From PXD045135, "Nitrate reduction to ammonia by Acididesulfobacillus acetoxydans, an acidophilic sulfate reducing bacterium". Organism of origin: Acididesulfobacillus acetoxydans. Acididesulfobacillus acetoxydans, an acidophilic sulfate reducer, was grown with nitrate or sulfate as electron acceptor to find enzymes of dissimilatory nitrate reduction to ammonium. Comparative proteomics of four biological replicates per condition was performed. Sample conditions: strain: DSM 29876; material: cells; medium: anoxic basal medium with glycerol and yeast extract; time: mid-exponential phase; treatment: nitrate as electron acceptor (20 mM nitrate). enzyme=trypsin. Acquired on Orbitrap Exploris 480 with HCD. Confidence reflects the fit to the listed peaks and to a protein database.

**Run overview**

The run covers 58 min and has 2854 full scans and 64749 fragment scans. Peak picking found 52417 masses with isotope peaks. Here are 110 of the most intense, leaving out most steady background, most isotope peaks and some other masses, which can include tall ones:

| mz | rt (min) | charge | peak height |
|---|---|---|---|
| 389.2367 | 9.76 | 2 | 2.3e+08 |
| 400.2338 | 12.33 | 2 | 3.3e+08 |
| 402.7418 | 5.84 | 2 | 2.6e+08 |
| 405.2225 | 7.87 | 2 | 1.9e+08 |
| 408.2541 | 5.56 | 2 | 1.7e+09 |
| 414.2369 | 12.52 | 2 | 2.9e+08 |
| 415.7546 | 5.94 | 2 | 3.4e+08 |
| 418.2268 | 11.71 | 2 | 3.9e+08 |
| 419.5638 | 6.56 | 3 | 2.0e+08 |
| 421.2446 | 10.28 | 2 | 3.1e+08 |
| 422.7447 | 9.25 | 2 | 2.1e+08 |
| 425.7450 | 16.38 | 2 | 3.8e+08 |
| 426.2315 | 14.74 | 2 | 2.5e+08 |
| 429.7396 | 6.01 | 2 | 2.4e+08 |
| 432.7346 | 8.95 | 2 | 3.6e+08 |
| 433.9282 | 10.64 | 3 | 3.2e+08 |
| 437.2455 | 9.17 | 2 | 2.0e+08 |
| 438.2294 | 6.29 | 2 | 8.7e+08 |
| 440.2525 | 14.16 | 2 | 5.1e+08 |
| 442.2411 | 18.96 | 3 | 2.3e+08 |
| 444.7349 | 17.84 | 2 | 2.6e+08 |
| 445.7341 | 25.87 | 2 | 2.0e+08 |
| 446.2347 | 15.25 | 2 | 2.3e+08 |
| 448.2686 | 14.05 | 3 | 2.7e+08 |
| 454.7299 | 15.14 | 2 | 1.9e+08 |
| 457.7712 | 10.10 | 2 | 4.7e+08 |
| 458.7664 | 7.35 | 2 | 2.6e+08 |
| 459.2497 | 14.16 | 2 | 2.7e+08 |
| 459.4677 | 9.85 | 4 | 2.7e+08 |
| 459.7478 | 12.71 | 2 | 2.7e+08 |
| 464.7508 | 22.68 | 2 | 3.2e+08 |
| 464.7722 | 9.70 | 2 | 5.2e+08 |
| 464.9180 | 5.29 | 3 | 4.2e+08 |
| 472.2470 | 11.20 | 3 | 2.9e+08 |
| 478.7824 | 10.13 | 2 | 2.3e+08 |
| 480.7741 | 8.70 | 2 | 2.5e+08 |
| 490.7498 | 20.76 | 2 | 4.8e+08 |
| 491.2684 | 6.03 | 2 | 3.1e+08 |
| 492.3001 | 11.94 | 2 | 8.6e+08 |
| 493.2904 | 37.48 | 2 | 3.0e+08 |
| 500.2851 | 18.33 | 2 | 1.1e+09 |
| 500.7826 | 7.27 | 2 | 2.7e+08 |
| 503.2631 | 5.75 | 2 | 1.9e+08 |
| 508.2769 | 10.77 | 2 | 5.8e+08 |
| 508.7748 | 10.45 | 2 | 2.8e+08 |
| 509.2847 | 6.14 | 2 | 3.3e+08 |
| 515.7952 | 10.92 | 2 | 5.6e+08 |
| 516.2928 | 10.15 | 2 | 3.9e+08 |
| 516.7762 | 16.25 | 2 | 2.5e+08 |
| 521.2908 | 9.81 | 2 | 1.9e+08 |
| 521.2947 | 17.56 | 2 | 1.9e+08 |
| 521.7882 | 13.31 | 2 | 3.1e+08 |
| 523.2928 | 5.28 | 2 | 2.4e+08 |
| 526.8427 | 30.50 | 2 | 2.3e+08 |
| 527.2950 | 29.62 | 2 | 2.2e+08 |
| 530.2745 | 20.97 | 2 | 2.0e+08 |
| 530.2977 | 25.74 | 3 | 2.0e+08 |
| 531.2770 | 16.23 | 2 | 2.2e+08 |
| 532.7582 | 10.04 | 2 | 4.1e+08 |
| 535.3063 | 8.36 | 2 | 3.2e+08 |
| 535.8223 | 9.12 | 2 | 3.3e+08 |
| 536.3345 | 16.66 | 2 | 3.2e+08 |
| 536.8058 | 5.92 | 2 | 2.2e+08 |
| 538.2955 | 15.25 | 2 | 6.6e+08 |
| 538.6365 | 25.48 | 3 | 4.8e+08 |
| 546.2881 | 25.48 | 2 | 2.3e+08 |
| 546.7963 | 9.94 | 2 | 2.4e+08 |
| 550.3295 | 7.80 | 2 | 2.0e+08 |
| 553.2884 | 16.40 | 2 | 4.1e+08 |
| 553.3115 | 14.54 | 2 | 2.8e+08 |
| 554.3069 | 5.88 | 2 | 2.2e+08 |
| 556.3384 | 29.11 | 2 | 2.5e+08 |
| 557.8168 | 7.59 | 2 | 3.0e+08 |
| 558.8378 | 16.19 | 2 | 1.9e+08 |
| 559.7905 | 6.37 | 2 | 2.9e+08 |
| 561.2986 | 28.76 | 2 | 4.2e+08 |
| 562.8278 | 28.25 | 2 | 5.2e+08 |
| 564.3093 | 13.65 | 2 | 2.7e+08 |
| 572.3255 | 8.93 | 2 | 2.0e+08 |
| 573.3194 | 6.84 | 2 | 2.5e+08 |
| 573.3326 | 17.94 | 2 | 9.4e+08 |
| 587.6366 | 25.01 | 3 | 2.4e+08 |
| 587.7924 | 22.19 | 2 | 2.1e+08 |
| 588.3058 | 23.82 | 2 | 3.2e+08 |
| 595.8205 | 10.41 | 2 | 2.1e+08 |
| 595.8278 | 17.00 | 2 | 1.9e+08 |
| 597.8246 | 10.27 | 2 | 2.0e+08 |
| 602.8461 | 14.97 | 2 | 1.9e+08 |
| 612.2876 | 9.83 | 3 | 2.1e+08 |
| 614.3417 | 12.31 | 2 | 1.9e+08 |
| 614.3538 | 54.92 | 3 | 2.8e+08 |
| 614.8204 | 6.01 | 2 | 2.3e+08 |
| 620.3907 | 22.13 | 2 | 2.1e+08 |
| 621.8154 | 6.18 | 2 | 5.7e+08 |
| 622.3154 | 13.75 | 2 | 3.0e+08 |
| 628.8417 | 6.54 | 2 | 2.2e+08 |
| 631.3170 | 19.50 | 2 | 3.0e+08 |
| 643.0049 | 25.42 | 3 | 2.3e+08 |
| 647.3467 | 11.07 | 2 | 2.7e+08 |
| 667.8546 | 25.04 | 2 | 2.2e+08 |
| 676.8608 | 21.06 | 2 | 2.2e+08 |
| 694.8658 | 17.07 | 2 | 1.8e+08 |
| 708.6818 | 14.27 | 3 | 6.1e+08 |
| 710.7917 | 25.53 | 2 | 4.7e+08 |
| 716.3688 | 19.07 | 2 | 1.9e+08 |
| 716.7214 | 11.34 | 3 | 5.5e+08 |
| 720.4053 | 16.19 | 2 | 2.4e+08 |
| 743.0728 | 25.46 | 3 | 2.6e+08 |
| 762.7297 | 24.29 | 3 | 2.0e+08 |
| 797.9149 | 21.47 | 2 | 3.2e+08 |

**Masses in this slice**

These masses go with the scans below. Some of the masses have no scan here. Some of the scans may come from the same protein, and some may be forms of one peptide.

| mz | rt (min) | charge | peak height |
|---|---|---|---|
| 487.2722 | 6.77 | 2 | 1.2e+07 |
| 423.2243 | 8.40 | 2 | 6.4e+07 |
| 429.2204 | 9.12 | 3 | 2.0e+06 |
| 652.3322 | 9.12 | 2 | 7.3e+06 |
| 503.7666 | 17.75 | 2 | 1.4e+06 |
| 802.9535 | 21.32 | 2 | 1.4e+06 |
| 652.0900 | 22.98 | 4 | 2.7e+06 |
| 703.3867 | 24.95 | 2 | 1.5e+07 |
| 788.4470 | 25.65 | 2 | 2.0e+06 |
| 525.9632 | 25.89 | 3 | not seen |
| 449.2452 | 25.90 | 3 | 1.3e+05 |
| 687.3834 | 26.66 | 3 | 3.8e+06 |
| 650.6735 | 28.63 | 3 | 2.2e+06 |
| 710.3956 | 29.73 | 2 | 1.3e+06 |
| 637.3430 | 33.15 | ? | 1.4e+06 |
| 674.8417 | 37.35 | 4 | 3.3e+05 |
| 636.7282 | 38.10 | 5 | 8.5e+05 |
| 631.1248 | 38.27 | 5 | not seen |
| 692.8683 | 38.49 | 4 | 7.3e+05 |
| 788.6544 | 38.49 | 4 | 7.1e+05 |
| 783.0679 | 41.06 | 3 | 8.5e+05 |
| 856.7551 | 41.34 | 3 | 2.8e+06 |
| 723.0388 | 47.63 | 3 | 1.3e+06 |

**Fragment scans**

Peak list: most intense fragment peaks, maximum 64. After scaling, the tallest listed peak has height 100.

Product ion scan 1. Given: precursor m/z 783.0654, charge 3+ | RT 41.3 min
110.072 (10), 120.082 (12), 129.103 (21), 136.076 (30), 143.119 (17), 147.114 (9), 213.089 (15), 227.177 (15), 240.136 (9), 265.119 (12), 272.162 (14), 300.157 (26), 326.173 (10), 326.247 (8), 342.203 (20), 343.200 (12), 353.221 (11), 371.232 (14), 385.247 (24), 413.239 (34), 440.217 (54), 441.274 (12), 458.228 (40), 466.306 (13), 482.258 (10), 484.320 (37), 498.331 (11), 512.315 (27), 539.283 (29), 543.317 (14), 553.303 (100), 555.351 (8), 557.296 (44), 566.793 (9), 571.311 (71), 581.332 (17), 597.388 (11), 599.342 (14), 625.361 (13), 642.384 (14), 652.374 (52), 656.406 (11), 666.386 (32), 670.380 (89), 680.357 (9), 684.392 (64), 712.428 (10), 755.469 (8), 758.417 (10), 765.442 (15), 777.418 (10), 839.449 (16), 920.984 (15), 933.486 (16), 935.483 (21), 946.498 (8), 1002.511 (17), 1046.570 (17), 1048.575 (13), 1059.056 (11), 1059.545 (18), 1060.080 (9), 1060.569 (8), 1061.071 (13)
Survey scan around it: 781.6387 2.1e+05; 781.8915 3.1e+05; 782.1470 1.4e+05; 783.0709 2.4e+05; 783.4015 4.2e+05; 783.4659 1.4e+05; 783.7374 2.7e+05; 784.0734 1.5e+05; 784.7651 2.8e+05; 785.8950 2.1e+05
Assignments: y1 +K (147.114) | y6 (680.357) | y9 +GPT (935.483) | y10 +L (1048.575) | y11^2 +L (581.332) | y17^2 (920.984) | y18^2 +Y (1002.511) | y19^2 +L (1059.056) | y1-H2O (129.103) | b2-H2O (213.089) | b3-H2O (326.173) | immonium H (110.072) | immonium Y (136.076)
Best hit: ETLYNEALDHLLGPTYAEAVK
Certainty: 90%
Other possibilities: n/a

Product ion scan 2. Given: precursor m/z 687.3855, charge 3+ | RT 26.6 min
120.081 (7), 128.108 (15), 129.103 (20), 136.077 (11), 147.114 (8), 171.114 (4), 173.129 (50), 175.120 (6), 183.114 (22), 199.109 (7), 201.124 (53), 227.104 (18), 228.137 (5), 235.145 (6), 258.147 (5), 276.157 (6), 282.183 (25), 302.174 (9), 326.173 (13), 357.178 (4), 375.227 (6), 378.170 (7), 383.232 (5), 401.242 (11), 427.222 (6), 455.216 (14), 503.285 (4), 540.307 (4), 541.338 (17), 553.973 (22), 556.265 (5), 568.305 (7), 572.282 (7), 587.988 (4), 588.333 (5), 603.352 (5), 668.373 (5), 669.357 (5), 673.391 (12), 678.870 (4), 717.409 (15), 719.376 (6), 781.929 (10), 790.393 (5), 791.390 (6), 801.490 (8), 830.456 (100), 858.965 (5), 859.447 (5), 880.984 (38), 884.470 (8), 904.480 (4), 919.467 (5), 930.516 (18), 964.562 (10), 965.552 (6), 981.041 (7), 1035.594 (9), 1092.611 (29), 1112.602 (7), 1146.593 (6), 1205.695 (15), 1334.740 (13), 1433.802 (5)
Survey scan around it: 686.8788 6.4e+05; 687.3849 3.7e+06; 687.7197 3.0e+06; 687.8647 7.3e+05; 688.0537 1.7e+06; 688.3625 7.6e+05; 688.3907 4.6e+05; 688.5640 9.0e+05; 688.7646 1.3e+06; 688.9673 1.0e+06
Assignments: y1 +K (147.114) | y2 +E (276.157) | y3 +V (375.227) | y4 +Q (503.285) | y6 +GL (673.391) | y7 +K (801.490) | y9 +AY (1035.594) | y10 +G (1092.611) | y11 +L (1205.695) | y11^2 (603.352) | y12 +E (1334.740) | y13 +V (1433.802) | y13^2 (717.409) | y14^2 +E (781.929) | y15^2 +P (830.456) | y16^2 +T (880.984) | y17^2 +V (930.516) | y18^2 +T (981.041) | b2 +VT (201.124) | b4 +VT (401.242) | y1-H2O (129.103) | y2-H2O (258.147) | b2-H2O (183.114) | b3-H2O (282.183) | b4-H2O (383.232) | a2 (173.129) | internal LG (171.114) | internal TP (199.109) | internal PE (227.104) | internal QV (228.137) | internal TVT (302.174) | internal PEV (326.173) | internal QVE (357.178) | internal VTPE (427.222) | internal PEVE (455.216) | internal PEVEL (568.305) | immonium Y (136.077)
Best hit: VTVTPEVELGAYKGLQVEK
Certainty: 99%
Other possibilities: n/a

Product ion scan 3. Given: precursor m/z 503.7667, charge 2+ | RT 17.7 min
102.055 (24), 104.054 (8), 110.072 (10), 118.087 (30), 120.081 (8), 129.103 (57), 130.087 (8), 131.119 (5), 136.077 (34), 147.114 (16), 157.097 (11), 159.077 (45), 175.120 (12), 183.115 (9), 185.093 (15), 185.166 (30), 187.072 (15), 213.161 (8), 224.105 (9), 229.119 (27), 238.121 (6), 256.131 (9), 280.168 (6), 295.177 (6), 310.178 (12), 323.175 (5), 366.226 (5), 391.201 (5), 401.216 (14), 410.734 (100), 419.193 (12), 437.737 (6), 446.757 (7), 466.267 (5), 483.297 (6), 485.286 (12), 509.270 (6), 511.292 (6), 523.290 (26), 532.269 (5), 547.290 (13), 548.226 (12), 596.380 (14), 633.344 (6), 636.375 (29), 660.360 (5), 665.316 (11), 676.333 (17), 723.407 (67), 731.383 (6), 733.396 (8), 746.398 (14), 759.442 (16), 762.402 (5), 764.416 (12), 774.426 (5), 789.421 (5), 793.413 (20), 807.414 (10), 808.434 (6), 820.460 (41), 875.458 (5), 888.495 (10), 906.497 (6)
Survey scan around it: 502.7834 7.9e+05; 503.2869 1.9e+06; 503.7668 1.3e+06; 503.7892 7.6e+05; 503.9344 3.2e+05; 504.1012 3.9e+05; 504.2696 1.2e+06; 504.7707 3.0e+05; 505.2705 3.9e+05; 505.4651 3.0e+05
Assignments: y1 +K (147.114) | y2 +Y (310.178) | y4 +GV (466.267) | y5 +G (523.290) | y6 +L (636.375) | y7 +S (723.407) | y8 +P (820.460) | y8^2 (410.734) | b2 +DA (187.072) | y1-H2O (129.103) | y1-NH3 (130.087) | y9-NH3^2 (437.737) | a2 (159.077) | a3 (256.131) | internal GV (157.097) | internal PS (185.093) | internal PSLGGV (511.292) | immonium Y (136.077)
Best hit: DAPSLGGVYK
Certainty: 99%
Other possibilities: n/a

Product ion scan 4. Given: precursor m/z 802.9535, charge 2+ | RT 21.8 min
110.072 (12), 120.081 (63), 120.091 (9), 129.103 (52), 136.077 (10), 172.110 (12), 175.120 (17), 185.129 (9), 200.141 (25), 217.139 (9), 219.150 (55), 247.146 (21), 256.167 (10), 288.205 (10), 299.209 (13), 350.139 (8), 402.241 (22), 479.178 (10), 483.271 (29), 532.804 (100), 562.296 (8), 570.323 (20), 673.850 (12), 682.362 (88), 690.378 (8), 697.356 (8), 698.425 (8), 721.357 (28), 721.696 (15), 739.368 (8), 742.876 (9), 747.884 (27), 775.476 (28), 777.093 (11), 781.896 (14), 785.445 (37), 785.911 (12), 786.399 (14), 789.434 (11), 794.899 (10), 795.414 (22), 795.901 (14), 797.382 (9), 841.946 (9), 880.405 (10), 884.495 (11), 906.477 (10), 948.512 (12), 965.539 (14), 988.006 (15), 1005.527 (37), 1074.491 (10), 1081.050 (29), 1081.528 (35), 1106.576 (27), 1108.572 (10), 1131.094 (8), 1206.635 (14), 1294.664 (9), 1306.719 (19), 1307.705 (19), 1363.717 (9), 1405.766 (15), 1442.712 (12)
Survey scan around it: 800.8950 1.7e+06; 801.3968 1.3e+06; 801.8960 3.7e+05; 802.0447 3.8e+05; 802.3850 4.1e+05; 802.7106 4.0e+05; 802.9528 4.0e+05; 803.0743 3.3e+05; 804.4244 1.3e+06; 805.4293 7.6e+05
Assignments: y9 (1005.527) | y10 +T (1106.576) | y13 +VTV (1405.766) | b2 +AK (200.141) | b3 +V (299.209) | y1-H2O (129.103) | immonium Y (136.077)
Best hit: AKVTVTPEVELGAYK
Certainty: 90%
Other possibilities: n/a

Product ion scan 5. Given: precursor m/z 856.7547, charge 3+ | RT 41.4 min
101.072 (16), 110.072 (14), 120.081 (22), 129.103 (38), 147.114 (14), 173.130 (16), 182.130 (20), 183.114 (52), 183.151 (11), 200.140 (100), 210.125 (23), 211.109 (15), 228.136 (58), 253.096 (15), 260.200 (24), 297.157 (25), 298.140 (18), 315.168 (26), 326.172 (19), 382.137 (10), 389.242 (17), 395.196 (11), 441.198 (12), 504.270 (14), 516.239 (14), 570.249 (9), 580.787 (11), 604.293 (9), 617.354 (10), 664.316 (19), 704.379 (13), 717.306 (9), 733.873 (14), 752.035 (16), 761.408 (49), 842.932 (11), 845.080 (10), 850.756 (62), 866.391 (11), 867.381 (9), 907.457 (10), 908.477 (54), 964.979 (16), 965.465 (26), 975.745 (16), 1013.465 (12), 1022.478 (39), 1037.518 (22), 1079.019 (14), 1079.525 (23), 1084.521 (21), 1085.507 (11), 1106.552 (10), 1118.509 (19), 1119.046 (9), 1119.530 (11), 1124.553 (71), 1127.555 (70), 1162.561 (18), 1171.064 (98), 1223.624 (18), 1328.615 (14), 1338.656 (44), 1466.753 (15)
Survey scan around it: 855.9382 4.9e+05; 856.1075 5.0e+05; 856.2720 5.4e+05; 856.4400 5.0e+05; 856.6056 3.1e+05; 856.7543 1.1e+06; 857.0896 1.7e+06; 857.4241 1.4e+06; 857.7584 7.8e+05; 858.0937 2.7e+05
Assignments: y1 +K (147.114) | y2 +L (260.200) | y3 +E (389.242) | y4 +D (504.270) | y5 +L (617.354) | y6 +S (704.379) | y7 +G (761.408) | y8 +F (908.477) | y9 +E (1037.518) | y10 +S (1124.553) | y11 +V (1223.624) | y12 +D (1338.656) | y13 +K (1466.753) | y13^2 (733.873) | y15^2 +FA (842.932) | y16^2 +E (907.457) | y17^2 +D (964.979) | y18^2 +D (1022.478) | y19^2 +L (1079.019) | y20^2 +P (1127.555) | y20^3 (752.035) | y21^2 +S (1171.064) | b2 +QV (228.136) | b3 +S (315.168) | y1-H2O (129.103) | y10-H2O (1106.552) | y20-NH3^2 (1119.046) | y21-NH3^2 (1162.561) | b2-H2O (210.125) | b2-NH3 (211.109) | b3-H2O (297.157) | b3-NH3 (298.140) | b4-NH3 (395.196) | b8-H2O (866.391) | b8-NH3 (867.381) | b9-H2O (1013.465) | b12-NH3 (1328.615) | b12-H2O^2 (664.316) | a1 (101.072) | a2 (200.140) | parent-H2O^3 (850.756) | internal PLD (326.172) | internal PLDD (441.198) | immonium F (120.081) | y19^2+i (1079.525)
Best hit: QVSPLDDEFAKDVSEFGSLDELK
Certainty: 99%
Other possibilities: n/a

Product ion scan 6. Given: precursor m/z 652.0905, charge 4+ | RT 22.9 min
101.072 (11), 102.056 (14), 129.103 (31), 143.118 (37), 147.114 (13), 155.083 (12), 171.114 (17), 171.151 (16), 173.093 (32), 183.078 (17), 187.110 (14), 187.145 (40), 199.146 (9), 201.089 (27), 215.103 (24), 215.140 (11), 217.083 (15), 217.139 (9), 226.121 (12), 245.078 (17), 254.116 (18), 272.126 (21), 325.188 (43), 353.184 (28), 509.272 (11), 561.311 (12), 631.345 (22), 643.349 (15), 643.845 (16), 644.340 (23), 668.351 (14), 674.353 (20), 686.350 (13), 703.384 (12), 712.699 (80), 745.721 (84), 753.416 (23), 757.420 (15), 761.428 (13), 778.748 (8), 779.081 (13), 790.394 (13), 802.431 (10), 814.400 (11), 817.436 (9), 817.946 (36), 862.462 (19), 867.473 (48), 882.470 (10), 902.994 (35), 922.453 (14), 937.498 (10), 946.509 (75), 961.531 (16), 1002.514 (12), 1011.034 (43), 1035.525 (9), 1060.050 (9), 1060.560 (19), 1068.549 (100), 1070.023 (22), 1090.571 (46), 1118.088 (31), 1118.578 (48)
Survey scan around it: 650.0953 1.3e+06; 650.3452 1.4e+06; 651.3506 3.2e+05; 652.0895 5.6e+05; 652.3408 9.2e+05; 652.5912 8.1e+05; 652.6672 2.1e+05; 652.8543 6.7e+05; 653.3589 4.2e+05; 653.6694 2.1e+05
Assignments: y1 +K (147.114) | y4 +QYA (509.272) | y12^2 (753.416) | y13^2 +E (817.946) | y14^2 +V (867.473) | y15^2 +A (902.994) | y16^2 +S (946.509) | y16^3 (631.345) | y17^2 +E (1011.034) | y17^3 (674.353) | y18^2 +D (1068.549) | y18^3 (712.699) | y19^2 +V (1118.088) | y19^3 (745.721) | y20^3 +V (778.748) | y21^3 +A (802.431) | b2 +EA (201.089) | b3 +A (272.126) | y1-H2O (129.103) | y16-H2O^2 (937.498) | y17-NH3^2 (1002.514) | y18-NH3^2 (1060.050) | b2-H2O (183.078) | b3-H2O (254.116) | b4-H2O (353.184) | a1 (102.056) | a2 (173.093) | internal AV-CO (143.118) | internal AV (171.114) | internal VV-CO (171.151) | internal VD-CO (187.110) | internal VV (199.146) | internal VD (215.103) | internal ES (217.083) | internal DE (245.078) | immonium Q (101.072) | y20^3+i (779.081) | y18-NH3^2+i (1060.560)
Best hit: EAAVVDESAVEAELKRRQDQYAK
Certainty: 99%
Other possibilities: n/a

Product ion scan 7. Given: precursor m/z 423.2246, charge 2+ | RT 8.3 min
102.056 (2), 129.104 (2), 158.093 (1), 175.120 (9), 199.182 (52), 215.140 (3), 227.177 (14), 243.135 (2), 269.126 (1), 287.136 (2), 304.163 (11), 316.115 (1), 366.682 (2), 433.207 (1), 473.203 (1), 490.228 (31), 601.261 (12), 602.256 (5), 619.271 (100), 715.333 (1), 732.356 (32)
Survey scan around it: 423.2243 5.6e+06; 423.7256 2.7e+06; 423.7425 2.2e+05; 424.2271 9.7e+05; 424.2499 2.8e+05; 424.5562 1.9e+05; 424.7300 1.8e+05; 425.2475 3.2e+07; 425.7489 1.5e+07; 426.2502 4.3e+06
Assignments: y1 +R (175.120) | y2 +E (304.163) | y3 +E (433.207) | y4 +G (490.228) | y5 +E (619.271) | y6 +L (732.356) | y6^2 (366.682) | b2 +LL (227.177) | y1-NH3 (158.093) | y2-NH3 (287.136) | y4-NH3 (473.203) | y5-H2O (601.261) | y6-NH3 (715.333) | a2 (199.182) | internal LE-CO (215.140) | internal LE (243.135) | internal EGE (316.115) | immonium E (102.056)
Best hit: LLEGEER
Certainty: 99%
Other possibilities: n/a

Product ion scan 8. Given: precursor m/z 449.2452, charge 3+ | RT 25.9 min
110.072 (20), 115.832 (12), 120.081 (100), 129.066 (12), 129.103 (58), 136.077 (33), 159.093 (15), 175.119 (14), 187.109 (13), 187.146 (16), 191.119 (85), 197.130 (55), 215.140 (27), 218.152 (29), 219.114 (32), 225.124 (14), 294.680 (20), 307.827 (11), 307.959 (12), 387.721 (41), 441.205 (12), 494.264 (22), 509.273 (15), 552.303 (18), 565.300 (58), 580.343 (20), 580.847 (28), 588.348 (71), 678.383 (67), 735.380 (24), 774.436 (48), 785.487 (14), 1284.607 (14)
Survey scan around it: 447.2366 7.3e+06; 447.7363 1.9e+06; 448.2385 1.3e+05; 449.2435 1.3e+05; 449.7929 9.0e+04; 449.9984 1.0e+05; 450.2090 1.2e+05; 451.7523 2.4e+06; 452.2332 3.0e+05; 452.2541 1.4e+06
Assignments: y1 +R (175.119) | y5 (588.348) | y5^2 (294.680) | y6 +W (774.436) | y6^2 (387.721) | y9^2 +DTL (552.303) | b2-H2O (225.124) | b4-H2O (441.205) | a2 (215.140) | immonium W (159.093)
Best hit: ELDTLWGEVKR
Certainty: 90%
Other possibilities: n/a

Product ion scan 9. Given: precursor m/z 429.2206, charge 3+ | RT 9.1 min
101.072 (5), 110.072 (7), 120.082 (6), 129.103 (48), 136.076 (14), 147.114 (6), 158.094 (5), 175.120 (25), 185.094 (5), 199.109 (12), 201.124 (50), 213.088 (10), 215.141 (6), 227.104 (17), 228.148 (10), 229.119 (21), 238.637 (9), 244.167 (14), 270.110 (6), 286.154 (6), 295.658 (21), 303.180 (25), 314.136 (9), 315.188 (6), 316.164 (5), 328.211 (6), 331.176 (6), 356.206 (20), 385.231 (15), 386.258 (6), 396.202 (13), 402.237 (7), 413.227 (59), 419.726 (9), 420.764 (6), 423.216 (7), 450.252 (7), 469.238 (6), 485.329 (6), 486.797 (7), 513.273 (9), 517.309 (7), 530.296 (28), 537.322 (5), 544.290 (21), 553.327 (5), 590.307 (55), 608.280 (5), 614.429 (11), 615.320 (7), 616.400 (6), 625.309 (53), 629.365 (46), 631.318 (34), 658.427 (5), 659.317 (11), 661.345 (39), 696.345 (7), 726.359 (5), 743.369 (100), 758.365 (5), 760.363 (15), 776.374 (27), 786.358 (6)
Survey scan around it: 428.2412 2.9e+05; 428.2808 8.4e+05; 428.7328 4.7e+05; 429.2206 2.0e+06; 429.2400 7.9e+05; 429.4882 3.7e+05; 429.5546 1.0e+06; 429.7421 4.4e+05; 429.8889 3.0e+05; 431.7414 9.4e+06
Assignments: y1 +R (175.120) | y3 +GA (303.180) | y4 +F (450.252) | y6 +GT[-18.0106] (590.307) | y6^2 (295.658) | y7 +A (661.345) | y7^2 (331.176) | y8 +D (776.374) | b2 +RA (228.148) | b3 +Q (356.206) | b4 +G (413.227) | b6 +PD (625.309) | b7 +A (696.345) | y1-NH3 (158.094) | y3-NH3 (286.154) | y8-H2O (758.365) | b4-NH3 (396.202) | b6-NH3 (608.280) | a3 (328.211) | a4 (385.231) | parent-H2O^3 (423.216) | internal GPD (270.110) | immonium Q (101.072) | immonium F (120.082)
Best hit: RAQGPDAGT[-18.0106]FGAR
Certainty: 85%
Other possibilities: n/a

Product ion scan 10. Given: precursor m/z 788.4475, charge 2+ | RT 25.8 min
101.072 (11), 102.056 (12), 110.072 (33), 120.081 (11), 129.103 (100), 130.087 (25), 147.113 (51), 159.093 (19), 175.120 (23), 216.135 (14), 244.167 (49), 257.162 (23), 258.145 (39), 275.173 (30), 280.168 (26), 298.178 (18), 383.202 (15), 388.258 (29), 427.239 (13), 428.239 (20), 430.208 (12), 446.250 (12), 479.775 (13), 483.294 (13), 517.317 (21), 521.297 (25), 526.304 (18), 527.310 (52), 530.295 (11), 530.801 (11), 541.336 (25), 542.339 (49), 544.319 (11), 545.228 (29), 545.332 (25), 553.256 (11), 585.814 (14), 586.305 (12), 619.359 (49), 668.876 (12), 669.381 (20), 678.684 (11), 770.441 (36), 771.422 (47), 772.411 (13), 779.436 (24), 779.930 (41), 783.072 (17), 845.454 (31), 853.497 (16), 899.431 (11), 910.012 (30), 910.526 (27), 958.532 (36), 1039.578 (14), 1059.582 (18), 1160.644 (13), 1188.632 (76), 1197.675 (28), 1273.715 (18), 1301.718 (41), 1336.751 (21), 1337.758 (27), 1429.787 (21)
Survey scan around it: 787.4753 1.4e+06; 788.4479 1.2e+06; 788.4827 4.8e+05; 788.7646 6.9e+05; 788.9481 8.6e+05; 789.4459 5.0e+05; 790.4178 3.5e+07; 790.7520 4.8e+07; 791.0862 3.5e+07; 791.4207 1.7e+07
Assignments: y1 +K (147.113) | y2 +Q (275.173) | y3 +I (388.258) | b5 (619.359) | b7 +PE (845.454) | b8 +L (958.532) | b8^2 (479.775) | b9 +T (1059.582) | b9^2 (530.295) | b10 +E (1188.632) | b11 +I (1301.718) | b12 +Q (1429.787) | y1-H2O (129.103) | y1-NH3 (130.087) | y2-H2O (257.162) | y2-NH3 (258.145) | b9-H2O^2 (521.297) | b10-H2O^2 (585.814) | b10-NH3^2 (586.305) | a10 (1160.644) | a11 (1273.715) | parent-H2O^2 (779.436) | parent-NH3^2 (779.930) | internal SLP-H2O (280.168) | internal SLP (298.178) | immonium Q (101.072) | immonium E (102.056) | b9^2+i (530.801)
Best hit: RVYSLPELTEIQK
Certainty: 99%
Other possibilities: n/a
Probable second peptide in the scan: KWDDPGLSKPSLWGTHAVGALK, 3+, precursor 788.43. Ions: b3 (430.208) | y9 (853.497) | b8 (899.431) | y10 (1039.578) | y13 (1336.751)

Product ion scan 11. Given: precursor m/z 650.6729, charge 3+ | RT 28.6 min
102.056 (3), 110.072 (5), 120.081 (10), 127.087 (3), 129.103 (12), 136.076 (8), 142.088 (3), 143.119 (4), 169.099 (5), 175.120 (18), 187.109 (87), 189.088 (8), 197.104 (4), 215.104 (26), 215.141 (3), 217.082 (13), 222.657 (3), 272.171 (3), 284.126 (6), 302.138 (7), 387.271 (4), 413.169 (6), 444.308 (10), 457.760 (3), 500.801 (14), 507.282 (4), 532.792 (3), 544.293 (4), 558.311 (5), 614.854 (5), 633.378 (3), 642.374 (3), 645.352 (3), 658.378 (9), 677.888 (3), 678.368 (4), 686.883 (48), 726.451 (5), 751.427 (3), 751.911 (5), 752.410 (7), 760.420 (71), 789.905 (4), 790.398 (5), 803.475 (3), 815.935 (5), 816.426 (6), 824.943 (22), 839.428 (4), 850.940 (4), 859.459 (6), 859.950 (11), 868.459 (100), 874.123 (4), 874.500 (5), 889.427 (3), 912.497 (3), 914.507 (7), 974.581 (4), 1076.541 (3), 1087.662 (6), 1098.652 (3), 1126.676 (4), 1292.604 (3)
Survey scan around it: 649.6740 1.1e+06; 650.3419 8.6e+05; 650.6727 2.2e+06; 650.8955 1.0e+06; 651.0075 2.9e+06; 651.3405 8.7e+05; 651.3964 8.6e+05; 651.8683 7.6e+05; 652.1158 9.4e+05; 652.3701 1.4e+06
Assignments: y1 +R (175.120) | y3 +IR (444.308) | y3^2 (222.657) | y8^2 (500.801) | y9^2 +D (558.311) | y10^2 +L (614.854) | y11^2 +S (658.378) | y12^2 +G (686.883) | y13^2 +F (760.420) | y14^2 +E (824.943) | y15^2 +S (868.459) | b2 +DV (215.104) | b3 +S (302.138) | y12-H2O^2 (677.888) | y12-NH3^2 (678.368) | y13-NH3^2 (751.911) | y14-H2O^2 (815.935) | y14-NH3^2 (816.426) | y15-H2O^2 (859.459) | y15-NH3^2 (859.950) | b3-H2O (284.126) | b4-H2O (413.169) | a2 (187.109) | internal SE-CO (189.088) | internal SE (217.082) | immonium E (102.056) | immonium F (120.081) | y13-NH3^2+i (752.410)
Best hit: DVSEFGSLDELKADIRR
Certainty: 99%
Other possibilities: n/a
Probable second peptide in the scan: GRLTFPIEIVR, 2+, precursor 650.89. Ions: y3 (387.271) | y6 (726.451) | y9 (1087.662) | b10 (1126.676)

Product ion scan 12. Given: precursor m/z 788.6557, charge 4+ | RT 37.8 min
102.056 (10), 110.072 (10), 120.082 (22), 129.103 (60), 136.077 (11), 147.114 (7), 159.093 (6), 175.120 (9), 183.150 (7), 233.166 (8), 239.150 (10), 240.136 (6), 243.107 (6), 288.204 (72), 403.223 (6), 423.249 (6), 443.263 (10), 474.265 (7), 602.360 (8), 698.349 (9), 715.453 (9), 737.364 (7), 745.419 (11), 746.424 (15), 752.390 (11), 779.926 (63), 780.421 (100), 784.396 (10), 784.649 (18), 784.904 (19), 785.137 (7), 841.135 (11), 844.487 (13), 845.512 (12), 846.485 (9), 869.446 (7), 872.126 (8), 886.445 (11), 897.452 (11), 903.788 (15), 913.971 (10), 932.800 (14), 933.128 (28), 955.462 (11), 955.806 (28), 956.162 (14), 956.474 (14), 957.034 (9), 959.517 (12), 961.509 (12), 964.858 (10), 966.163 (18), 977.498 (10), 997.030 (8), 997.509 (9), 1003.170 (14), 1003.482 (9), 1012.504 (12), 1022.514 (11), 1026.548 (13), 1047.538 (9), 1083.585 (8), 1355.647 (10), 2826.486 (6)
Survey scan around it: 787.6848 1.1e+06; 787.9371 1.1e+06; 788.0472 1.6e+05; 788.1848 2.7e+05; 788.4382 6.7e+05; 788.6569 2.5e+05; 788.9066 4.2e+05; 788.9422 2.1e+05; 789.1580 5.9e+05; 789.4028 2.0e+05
Assignments: y1 +R (175.120) | y2 +I (288.204) | y3 +D (403.223) | y4 +A (474.265) | y5 +K (602.360) | y6 +L (715.453) | y6^3 (239.150) | y7 +E (844.487) | y8 +D (959.517) | y16^2 (897.452) | y17^2 +K (961.509) | y18^2 +A (997.030) | y24^3 (903.788) | y25^3 +S (932.800) | b4 (443.263) | b9 (1012.504) | b13^2 (737.364) | b26^3 (955.462) | b2-NH3 (240.136) | parent-NH3^4 (784.396) | immonium E (102.056) | immonium F (120.082) | parent-NH3^4+i (784.649) | parent-NH3^4+2i (784.904) | y25^3+i (933.128)
Best hit: KQVSPLDDEFAKDVSEFGSLDELKADIR
Certainty: 99%
Other possibilities: n/a

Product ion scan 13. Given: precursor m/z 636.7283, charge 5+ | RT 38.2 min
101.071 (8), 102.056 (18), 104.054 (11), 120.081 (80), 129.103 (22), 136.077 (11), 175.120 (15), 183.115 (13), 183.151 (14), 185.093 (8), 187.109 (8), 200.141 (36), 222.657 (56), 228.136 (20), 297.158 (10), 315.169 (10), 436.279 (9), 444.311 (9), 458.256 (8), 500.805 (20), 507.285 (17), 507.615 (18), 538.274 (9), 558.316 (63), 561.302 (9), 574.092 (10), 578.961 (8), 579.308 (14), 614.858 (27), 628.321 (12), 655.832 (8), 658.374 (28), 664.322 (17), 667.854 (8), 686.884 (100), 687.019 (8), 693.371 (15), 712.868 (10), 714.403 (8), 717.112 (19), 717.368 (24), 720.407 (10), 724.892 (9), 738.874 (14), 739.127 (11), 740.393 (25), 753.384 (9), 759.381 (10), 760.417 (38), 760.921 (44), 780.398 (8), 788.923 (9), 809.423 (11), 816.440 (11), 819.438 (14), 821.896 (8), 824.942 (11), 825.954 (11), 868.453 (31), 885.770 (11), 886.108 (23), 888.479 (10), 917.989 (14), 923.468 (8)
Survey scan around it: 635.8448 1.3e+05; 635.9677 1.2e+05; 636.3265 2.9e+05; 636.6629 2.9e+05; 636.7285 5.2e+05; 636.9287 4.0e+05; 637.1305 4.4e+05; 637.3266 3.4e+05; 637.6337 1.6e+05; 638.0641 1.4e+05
Relative to scan 11, the neutral mass is about 1229.61 Da heavier. Recurring here: that scan's y8^2, y9^2, y10^2, y11^2, y12^2, y13^2, y14^2 and y15^2.
Assignments: y1 +R (175.120) | y3 +IR (444.311) | y3^2 (222.657) | y7^2 (436.279) | y8^2 +E (500.805) | y9^2 +D (558.316) | y10^2 +L (614.858) | y11^2 +S (658.374) | y12^2 +G (686.884) | y12^3 (458.256) | y13^2 +F (760.417) | y13^3 (507.285) | y14^2 +E (824.942) | y15^2 +S (868.453) | y15^3 (579.308) | y16^2 +V (917.989) | y18^3 +KD (693.371) | y23^3 (885.770) | y24^3 +L (923.468) | b2 +QV (228.136) | b3 +S (315.169) | b3-H2O (297.158) | b12-H2O^2 (664.322) | b15-H2O^2 (821.896) | a1 (101.071) | a2 (200.141) | internal SP (185.093) | internal VS (187.109) | immonium E (102.056) | immonium F (120.081) | y13^3+i (507.615) | y13^2+i (760.921) | y23^3+i (886.108)
Best hit: QVSPLDDEFAKDVSEFGSLDELKADIRR
Certainty: 99%
Other possibilities: n/a

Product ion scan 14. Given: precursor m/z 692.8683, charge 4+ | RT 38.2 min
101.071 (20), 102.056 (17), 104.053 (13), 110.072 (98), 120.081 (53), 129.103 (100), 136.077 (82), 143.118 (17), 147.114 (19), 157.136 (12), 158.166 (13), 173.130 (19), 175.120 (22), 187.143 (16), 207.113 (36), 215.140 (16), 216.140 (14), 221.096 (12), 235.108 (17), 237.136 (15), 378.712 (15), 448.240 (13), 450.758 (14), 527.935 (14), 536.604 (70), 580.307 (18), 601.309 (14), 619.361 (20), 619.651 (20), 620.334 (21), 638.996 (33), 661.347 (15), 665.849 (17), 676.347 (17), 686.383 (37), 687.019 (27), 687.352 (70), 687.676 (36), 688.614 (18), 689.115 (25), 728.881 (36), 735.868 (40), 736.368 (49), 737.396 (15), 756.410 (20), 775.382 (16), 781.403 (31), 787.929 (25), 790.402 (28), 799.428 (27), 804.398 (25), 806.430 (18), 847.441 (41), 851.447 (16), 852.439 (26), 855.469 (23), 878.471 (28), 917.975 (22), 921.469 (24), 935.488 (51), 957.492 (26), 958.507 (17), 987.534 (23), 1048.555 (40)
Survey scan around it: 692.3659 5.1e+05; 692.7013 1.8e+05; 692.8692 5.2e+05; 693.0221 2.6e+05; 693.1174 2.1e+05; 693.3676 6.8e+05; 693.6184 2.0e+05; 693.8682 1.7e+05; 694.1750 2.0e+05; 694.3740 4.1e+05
Compared with scan 1, the neutral mass is about 421.27 Da heavier. Shared peaks include that scan's y1, y9 and y10.
Assignments: y1 +K (147.114) | y7 (781.403) | y8 +P (878.471) | y9 +G (935.488) | y10 +L (1048.555) | y15^2 (799.428) | b2 +HV (237.136) | b13^2 (735.868) | b14^2 +H (804.398) | b14^3 (536.604) | y1-H2O (129.103) | b15-NH3^2 (852.439) | parent-NH3^4 (688.614) | immonium E (102.056) | immonium H (110.072) | immonium Y (136.077) | b13^2+i (736.368)
Best hit: HVGKETLYNEALDHLLGPTYAEAVK
Certainty: 90%
Other possibilities: n/a

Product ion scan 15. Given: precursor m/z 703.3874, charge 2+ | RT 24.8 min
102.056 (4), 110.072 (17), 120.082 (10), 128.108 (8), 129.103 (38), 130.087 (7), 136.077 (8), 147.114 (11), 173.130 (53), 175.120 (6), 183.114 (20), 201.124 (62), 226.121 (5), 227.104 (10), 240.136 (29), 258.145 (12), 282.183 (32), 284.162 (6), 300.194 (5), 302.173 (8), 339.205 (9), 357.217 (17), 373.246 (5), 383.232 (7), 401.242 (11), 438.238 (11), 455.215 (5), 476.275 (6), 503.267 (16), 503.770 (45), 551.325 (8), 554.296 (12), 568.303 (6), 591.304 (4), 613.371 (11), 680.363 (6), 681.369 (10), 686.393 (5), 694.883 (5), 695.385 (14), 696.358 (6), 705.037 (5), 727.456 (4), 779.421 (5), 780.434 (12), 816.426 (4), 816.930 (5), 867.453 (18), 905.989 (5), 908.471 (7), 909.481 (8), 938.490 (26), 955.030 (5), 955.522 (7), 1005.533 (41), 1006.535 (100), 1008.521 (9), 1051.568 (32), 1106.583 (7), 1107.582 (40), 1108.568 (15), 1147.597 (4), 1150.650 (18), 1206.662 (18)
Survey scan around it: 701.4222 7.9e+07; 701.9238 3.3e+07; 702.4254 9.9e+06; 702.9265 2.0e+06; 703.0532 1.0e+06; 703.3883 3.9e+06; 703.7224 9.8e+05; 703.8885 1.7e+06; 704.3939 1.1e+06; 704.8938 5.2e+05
Against scan 2, the neutral mass is about 654.37 Da lighter. The peaks in common include that scan's b2, b4 and y1. Moved by the same mass, divided by the ion's charge: scan 2's y10 to 438.238 (y4 here), y11 to 551.325 (y5 here), y12 to 680.363 (y6 here), y15^2 to 503.267 (y9^2 here).
Assignments: y1 +K (147.114) | y4 +GAY (438.238) | y5 +L (551.325) | y6 +E (680.363) | y8 +EV (908.471) | y9 +P (1005.533) | y9^2 (503.267) | y10 +T (1106.583) | b2 +VT (201.124) | b3 +V (300.194) | b4 +T (401.242) | y1-H2O (129.103) | y1-NH3 (130.087) | b2-H2O (183.114) | b3-H2O (282.183) | b4-H2O (383.232) | a2 (173.130) | a4 (373.246) | parent-NH3^2 (694.883) | internal TVT-H2O (284.162) | internal TVT (302.173) | internal PEVE (455.215) | internal PEVEL (568.303) | immonium E (102.056) | immonium Y (136.077) | y8+i (909.481)
Best hit: VTVTPEVELGAYK
Certainty: 99%
Other possibilities: n/a

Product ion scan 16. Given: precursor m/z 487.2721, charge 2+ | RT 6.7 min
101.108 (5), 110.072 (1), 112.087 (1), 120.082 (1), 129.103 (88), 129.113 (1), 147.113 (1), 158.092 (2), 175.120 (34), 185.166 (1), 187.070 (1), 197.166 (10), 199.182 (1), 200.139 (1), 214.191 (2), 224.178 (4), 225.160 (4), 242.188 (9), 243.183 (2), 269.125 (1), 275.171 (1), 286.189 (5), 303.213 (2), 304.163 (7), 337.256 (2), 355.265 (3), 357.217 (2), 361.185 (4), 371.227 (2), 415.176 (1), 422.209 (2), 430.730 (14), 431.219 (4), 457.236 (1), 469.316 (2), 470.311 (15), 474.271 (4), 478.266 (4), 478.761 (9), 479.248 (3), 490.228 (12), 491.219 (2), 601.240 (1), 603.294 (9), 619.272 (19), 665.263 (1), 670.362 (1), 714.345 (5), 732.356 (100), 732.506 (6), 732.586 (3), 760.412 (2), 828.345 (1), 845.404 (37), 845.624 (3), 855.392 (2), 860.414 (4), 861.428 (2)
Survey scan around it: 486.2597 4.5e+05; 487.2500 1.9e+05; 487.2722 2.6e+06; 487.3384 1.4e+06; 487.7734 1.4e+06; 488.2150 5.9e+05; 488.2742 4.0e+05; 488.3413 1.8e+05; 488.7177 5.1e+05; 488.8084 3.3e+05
Relative to scan 7, this peptide measures about 128.10 Da heavier. Recurring here: that scan's y1, y2, y4, y5 and y6.
Assignments: y1 +R (175.120) | y2 +E (304.163) | y4 +GE (490.228) | y5 +E (619.272) | y6 +L (732.356) | b2 +KL (242.188) | y1-NH3 (158.092) | y6-H2O (714.345) | b2-H2O (224.178) | b2-NH3 (225.160) | a1 (101.108) | a2 (214.191) | parent-H2O^2 (478.266) | parent-NH3^2 (478.761) | immonium R-NH3 (112.087) | immonium R (129.113)
Best hit: KLLEGEER
Certainty: 99%
Other possibilities: n/a

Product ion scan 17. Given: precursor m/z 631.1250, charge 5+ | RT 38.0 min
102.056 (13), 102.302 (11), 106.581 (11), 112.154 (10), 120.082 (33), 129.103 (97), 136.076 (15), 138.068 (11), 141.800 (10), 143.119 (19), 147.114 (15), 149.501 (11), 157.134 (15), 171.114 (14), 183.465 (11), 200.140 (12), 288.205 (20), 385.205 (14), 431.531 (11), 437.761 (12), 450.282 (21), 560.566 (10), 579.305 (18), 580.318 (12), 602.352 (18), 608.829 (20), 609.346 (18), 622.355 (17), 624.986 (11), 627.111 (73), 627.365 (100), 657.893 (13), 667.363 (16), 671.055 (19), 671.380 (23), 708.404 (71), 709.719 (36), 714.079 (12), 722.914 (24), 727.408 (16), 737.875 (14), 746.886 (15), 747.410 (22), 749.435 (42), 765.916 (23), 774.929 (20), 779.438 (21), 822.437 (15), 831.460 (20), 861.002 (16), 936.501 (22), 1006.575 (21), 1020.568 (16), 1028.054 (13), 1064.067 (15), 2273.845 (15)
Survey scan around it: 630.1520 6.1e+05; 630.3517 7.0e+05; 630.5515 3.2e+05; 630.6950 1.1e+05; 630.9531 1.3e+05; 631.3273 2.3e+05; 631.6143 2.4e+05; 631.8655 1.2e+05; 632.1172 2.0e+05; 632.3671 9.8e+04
Assignments: y2 +IR (288.205) | y5 +KAD (602.352) | y10^2 (580.318) | y11^2 +G (608.829) | y13^2 +EF (746.886) | y13-H2O^2 (737.875) | immonium E (102.056) | immonium F (120.082)
Best hit: KQVSPLDDEFAKDVSEFGSLDELKADIR
Certainty: 60%
Other possibilities: n/a

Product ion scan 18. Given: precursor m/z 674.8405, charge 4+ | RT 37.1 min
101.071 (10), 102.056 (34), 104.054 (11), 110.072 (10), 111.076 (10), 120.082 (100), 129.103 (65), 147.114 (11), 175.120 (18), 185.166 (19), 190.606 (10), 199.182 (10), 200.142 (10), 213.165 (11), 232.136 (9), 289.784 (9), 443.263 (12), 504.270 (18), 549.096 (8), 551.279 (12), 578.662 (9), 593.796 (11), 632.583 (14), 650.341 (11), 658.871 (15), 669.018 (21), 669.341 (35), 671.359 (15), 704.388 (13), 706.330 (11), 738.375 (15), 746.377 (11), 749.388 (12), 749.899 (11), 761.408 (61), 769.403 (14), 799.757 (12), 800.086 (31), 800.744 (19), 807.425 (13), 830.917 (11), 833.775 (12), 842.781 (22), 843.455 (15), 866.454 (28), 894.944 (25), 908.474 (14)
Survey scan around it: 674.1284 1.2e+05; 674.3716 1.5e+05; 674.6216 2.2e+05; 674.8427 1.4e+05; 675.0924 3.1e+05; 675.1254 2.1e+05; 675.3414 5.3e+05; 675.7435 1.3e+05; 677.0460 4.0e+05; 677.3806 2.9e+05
Against scan 5, this peptide measures about 128.09 Da heavier. The peaks in common include that scan's y1, y4, y6, y7 and y8. Shifted by that mass: that scan's b3 to 443.263 (b4 here).
Assignments: y1 +K (147.114) | y4 +DEL (504.270) | y6 +SL (704.388) | y7 +G (761.408) | y8 +F (908.474) | y14^2 (769.403) | b4 (443.263) | b16^2 (894.944) | y1-H2O (129.103) | immonium Q (101.071) | immonium E (102.056) | immonium F (120.082)
Best hit: KQVSPLDDEFAKDVSEFGSLDELK
Certainty: 90%
Other possibilities: n/a

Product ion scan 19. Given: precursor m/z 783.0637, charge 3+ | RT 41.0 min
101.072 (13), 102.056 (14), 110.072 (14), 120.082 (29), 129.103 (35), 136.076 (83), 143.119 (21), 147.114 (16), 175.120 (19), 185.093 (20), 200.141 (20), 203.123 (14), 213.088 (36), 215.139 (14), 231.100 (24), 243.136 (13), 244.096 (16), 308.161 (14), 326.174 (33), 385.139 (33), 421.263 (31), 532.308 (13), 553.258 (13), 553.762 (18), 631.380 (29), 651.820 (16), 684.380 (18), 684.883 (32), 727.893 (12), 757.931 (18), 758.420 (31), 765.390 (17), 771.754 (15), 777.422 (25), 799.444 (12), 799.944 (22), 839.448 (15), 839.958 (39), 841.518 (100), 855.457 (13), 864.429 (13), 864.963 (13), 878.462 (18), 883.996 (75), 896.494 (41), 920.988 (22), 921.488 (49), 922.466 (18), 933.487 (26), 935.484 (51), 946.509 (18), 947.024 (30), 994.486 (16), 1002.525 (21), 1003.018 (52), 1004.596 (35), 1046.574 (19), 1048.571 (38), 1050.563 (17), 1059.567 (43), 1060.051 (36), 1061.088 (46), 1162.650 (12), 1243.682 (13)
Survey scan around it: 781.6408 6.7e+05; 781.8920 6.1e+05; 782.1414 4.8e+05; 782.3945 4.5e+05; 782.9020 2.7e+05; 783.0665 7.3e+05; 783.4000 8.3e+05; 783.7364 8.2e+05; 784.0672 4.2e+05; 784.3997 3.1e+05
The same precursor as scan 1 and at about the same time. Shared peaks include scan 1's y1, y9, y10, y17^2 and y18^2.
Assignments: y1 +K (147.114) | y8 (878.462) | y9 +G (935.484) | y10 +L (1048.571) | y15^2 (799.444) | y17^2 +NE (920.988) | y18^2 +Y (1002.525) | b2 +ET (231.100) | y1-H2O (129.103) | y16-NH3^2 (855.457) | y19-NH3^2 (1050.563) | b2-H2O (213.088) | b3-H2O (326.174) | a1 (102.056) | immonium H (110.072) | immonium Y (136.076) | y15^2+i (799.944)
Best hit: ETLYNEALDHLLGPTYAEAVK
Certainty: 90%
Other possibilities: n/a

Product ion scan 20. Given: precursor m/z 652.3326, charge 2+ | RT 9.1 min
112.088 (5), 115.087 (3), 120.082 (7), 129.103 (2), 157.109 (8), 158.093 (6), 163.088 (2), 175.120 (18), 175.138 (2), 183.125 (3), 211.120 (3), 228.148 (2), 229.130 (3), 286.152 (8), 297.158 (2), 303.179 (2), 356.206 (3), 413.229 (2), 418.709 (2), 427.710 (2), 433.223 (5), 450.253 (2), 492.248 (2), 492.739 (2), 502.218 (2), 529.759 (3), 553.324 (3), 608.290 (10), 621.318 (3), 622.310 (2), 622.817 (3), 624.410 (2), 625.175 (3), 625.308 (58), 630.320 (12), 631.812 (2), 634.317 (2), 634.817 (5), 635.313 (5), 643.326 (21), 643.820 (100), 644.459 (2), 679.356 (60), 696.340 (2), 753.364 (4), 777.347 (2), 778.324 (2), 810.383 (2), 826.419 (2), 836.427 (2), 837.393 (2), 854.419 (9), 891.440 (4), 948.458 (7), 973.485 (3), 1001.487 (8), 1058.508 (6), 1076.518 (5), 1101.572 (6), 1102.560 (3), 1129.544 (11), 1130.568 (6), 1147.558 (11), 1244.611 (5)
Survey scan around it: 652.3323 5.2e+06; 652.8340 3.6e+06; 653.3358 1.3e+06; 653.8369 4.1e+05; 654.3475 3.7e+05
Relative to scan 9, the neutral mass is about 18.01 Da heavier. Shared peaks include that scan's b2, b3, b4, b6, b7, y1, y3 and y4. Shifted by that mass: that scan's y7 to 679.356.
Assignments: y1 +R (175.120) | y3 +GA (303.179) | y4 +F (450.253) | y7 +AGT (679.356) | y9 +PD (891.440) | y10 +G (948.458) | y11 +Q (1076.518) | y12 +A (1147.558) | b2 +RA (228.148) | b3 +Q (356.206) | b4 +G (413.229) | b6 +PD (625.308) | b7 +A (696.340) | b8 +G (753.364) | b9 +T (854.419) | b9^2 (427.710) | b10 +F (1001.487) | b11 +G (1058.508) | b11^2 (529.759) | b12 +A (1129.544) | y1-H2O (157.109) | y1-NH3 (158.093) | y2-NH3 (229.130) | y3-NH3 (286.152) | y4-NH3 (433.223) | b2-NH3 (211.120) | b9-NH3 (837.393) | b9-H2O^2 (418.709) | b10-NH3^2 (492.739) | a9 (826.419) | a10 (973.485) | parent-H2O^2 (643.326) | parent-NH3^2 (643.820) | immonium R-NH3 (112.088) | immonium F (120.082)
Best hit: RAQGPDAGTFGAR
Certainty: 99%
Other possibilities: n/a

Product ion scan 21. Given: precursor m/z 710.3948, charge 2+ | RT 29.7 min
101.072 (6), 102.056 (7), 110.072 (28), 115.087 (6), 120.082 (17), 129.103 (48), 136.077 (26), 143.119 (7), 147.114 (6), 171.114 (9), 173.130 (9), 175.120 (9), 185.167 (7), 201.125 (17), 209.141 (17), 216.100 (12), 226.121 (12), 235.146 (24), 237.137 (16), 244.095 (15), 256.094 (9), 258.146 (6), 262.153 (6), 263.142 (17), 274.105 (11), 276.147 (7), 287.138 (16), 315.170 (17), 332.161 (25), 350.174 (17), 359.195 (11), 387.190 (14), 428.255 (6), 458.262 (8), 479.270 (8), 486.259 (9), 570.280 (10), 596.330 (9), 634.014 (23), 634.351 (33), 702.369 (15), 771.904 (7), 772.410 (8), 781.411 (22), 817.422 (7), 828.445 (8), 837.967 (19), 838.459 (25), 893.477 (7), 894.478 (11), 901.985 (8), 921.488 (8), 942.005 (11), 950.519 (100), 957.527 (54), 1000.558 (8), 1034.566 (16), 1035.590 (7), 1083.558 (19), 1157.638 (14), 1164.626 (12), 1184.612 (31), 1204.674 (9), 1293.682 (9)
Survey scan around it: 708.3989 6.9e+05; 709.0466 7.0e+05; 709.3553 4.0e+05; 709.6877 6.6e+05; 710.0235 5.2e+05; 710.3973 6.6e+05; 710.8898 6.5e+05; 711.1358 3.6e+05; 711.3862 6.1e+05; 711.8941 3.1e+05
Assignments: y1 +K (147.114) | y8 (957.527) | y8^2 (479.270) | y10 +SL (1157.638) | b2 +VY (263.142) | b3 +S (350.174) | y1-H2O (129.103) | y2-NH3 (258.146) | b3-H2O (332.161) | a2 (235.146) | immonium Q (101.072) | immonium E (102.056) | immonium Y (136.077)
Best hit: VYSLPELTEIQK
Certainty: 90%
Other possibilities: n/a

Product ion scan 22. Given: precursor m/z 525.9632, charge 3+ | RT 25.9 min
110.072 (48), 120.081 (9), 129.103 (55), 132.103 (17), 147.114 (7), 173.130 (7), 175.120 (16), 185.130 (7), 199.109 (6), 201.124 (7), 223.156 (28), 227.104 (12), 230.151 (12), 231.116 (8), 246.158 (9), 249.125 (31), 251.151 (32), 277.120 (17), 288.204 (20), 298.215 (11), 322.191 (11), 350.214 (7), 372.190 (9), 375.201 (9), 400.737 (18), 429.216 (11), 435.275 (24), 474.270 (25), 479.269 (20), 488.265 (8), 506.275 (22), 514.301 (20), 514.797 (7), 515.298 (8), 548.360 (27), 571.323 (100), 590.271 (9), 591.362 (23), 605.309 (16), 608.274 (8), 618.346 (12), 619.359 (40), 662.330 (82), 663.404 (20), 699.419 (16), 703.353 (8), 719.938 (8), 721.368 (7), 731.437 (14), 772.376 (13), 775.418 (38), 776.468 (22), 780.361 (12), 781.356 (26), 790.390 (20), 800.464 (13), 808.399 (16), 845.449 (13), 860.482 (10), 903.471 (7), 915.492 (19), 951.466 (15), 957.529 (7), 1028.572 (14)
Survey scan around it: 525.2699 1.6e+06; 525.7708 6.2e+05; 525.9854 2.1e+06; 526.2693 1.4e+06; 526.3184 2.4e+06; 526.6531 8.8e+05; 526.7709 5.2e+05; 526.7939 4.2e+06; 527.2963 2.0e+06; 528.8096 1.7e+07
The same neutral mass as scan 10, at another charge and at about the same time. Shared peaks include scan 10's b5, b7 and y1.
Assignments: y1 +K (147.114) | y5 (618.346) | y6 +L (731.437) | y7 +E (860.482) | y8 +P (957.529) | y8^2 (479.269) | b4 (506.275) | b5 +L (619.359) | b7 +PE (845.449) | y1-H2O (129.103) | b2-NH3^2 (120.081) | b4-H2O (488.265) | a5 (591.362)
Best hit: RVYSLPELTEIQK
Certainty: 90%
Other possibilities: n/a
Probable second peptide in the scan: HLALILDTKGPEIR, 3+, precursor 525.98. Ions: y1 (175.120) | b2 (251.151) | y2 (288.204) | b3 (322.191) | b4 (435.275) | y4 (514.301) | b5 (548.360) | y5 (571.323) | y6 (699.419) | b7 (776.468) | y7 (800.464) | y8 (915.492)

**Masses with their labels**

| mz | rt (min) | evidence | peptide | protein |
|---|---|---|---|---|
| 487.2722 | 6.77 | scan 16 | KLLEGEER | tig |
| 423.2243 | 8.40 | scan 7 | LLEGEER | tig |
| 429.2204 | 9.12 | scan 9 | RAQGPDAGT[-18.0106]FGAR | Nicotinate phosphoribosyltransferase (A0A8S0Y237) |
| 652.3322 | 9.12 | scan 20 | RAQGPDAGTFGAR | Nicotinate phosphoribosyltransferase (A0A8S0Y237) |
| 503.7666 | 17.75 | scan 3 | DAPSLGGVYK | Nicotinate phosphoribosyltransferase (A0A8S0Y237) |
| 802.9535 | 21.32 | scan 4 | AKVTVTPEVELGAYK | tig |
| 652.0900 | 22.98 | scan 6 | EAAVVDESAVEAELKRRQDQYAK | tig |
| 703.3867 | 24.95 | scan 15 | VTVTPEVELGAYK | tig |
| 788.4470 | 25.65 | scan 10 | RVYSLPELTEIQK | Nicotinate phosphoribosyltransferase (A0A8S0Y237) |
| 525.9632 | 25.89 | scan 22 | RVYSLPELTEIQK | Nicotinate phosphoribosyltransferase (A0A8S0Y237) |
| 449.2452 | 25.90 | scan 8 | ELDTLWGEVKR | Nicotinate phosphoribosyltransferase (A0A8S0Y237) |
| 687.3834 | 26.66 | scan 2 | VTVTPEVELGAYKGLQVEK | tig |
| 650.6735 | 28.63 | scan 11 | DVSEFGSLDELKADIRR | tig |
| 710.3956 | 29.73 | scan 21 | VYSLPELTEIQK | Nicotinate phosphoribosyltransferase (A0A8S0Y237) |
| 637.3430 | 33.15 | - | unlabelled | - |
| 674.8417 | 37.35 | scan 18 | KQVSPLDDEFAKDVSEFGSLDELK | tig |
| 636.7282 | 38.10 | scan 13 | QVSPLDDEFAKDVSEFGSLDELKADIRR | tig |
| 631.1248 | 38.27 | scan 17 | KQVSPLDDEFAKDVSEFGSLDELKADIR (uncertain) | tig, if the peptide is right |
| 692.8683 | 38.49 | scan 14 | HVGKETLYNEALDHLLGPTYAEAVK | tig |
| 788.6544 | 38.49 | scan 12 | KQVSPLDDEFAKDVSEFGSLDELKADIR | tig |
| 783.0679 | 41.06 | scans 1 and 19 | ETLYNEALDHLLGPTYAEAVK | tig |
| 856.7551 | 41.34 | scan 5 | QVSPLDDEFAKDVSEFGSLDELK | tig |
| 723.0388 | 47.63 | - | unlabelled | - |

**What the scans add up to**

- Scans 1, 2, 4, 5, 6, 7, 11, 12, 13, 14, 15, 16, 18 and 19: 13 peptides of Trigger factor (tig, A0A8S0Y1G2). These scans cover residues 57-81, 108-151 and 245-281 of its 427 residues. Scan 17 may belong here too.
- Scans 3, 8, 9, 10, 20, 21 and 22: 5 peptides of Nicotinate phosphoribosyltransferase (DEACI_0507, A0A8S0Y237). These scans cover residues 153-165, 315-324, 414-426 and 431-441 of its 476 residues.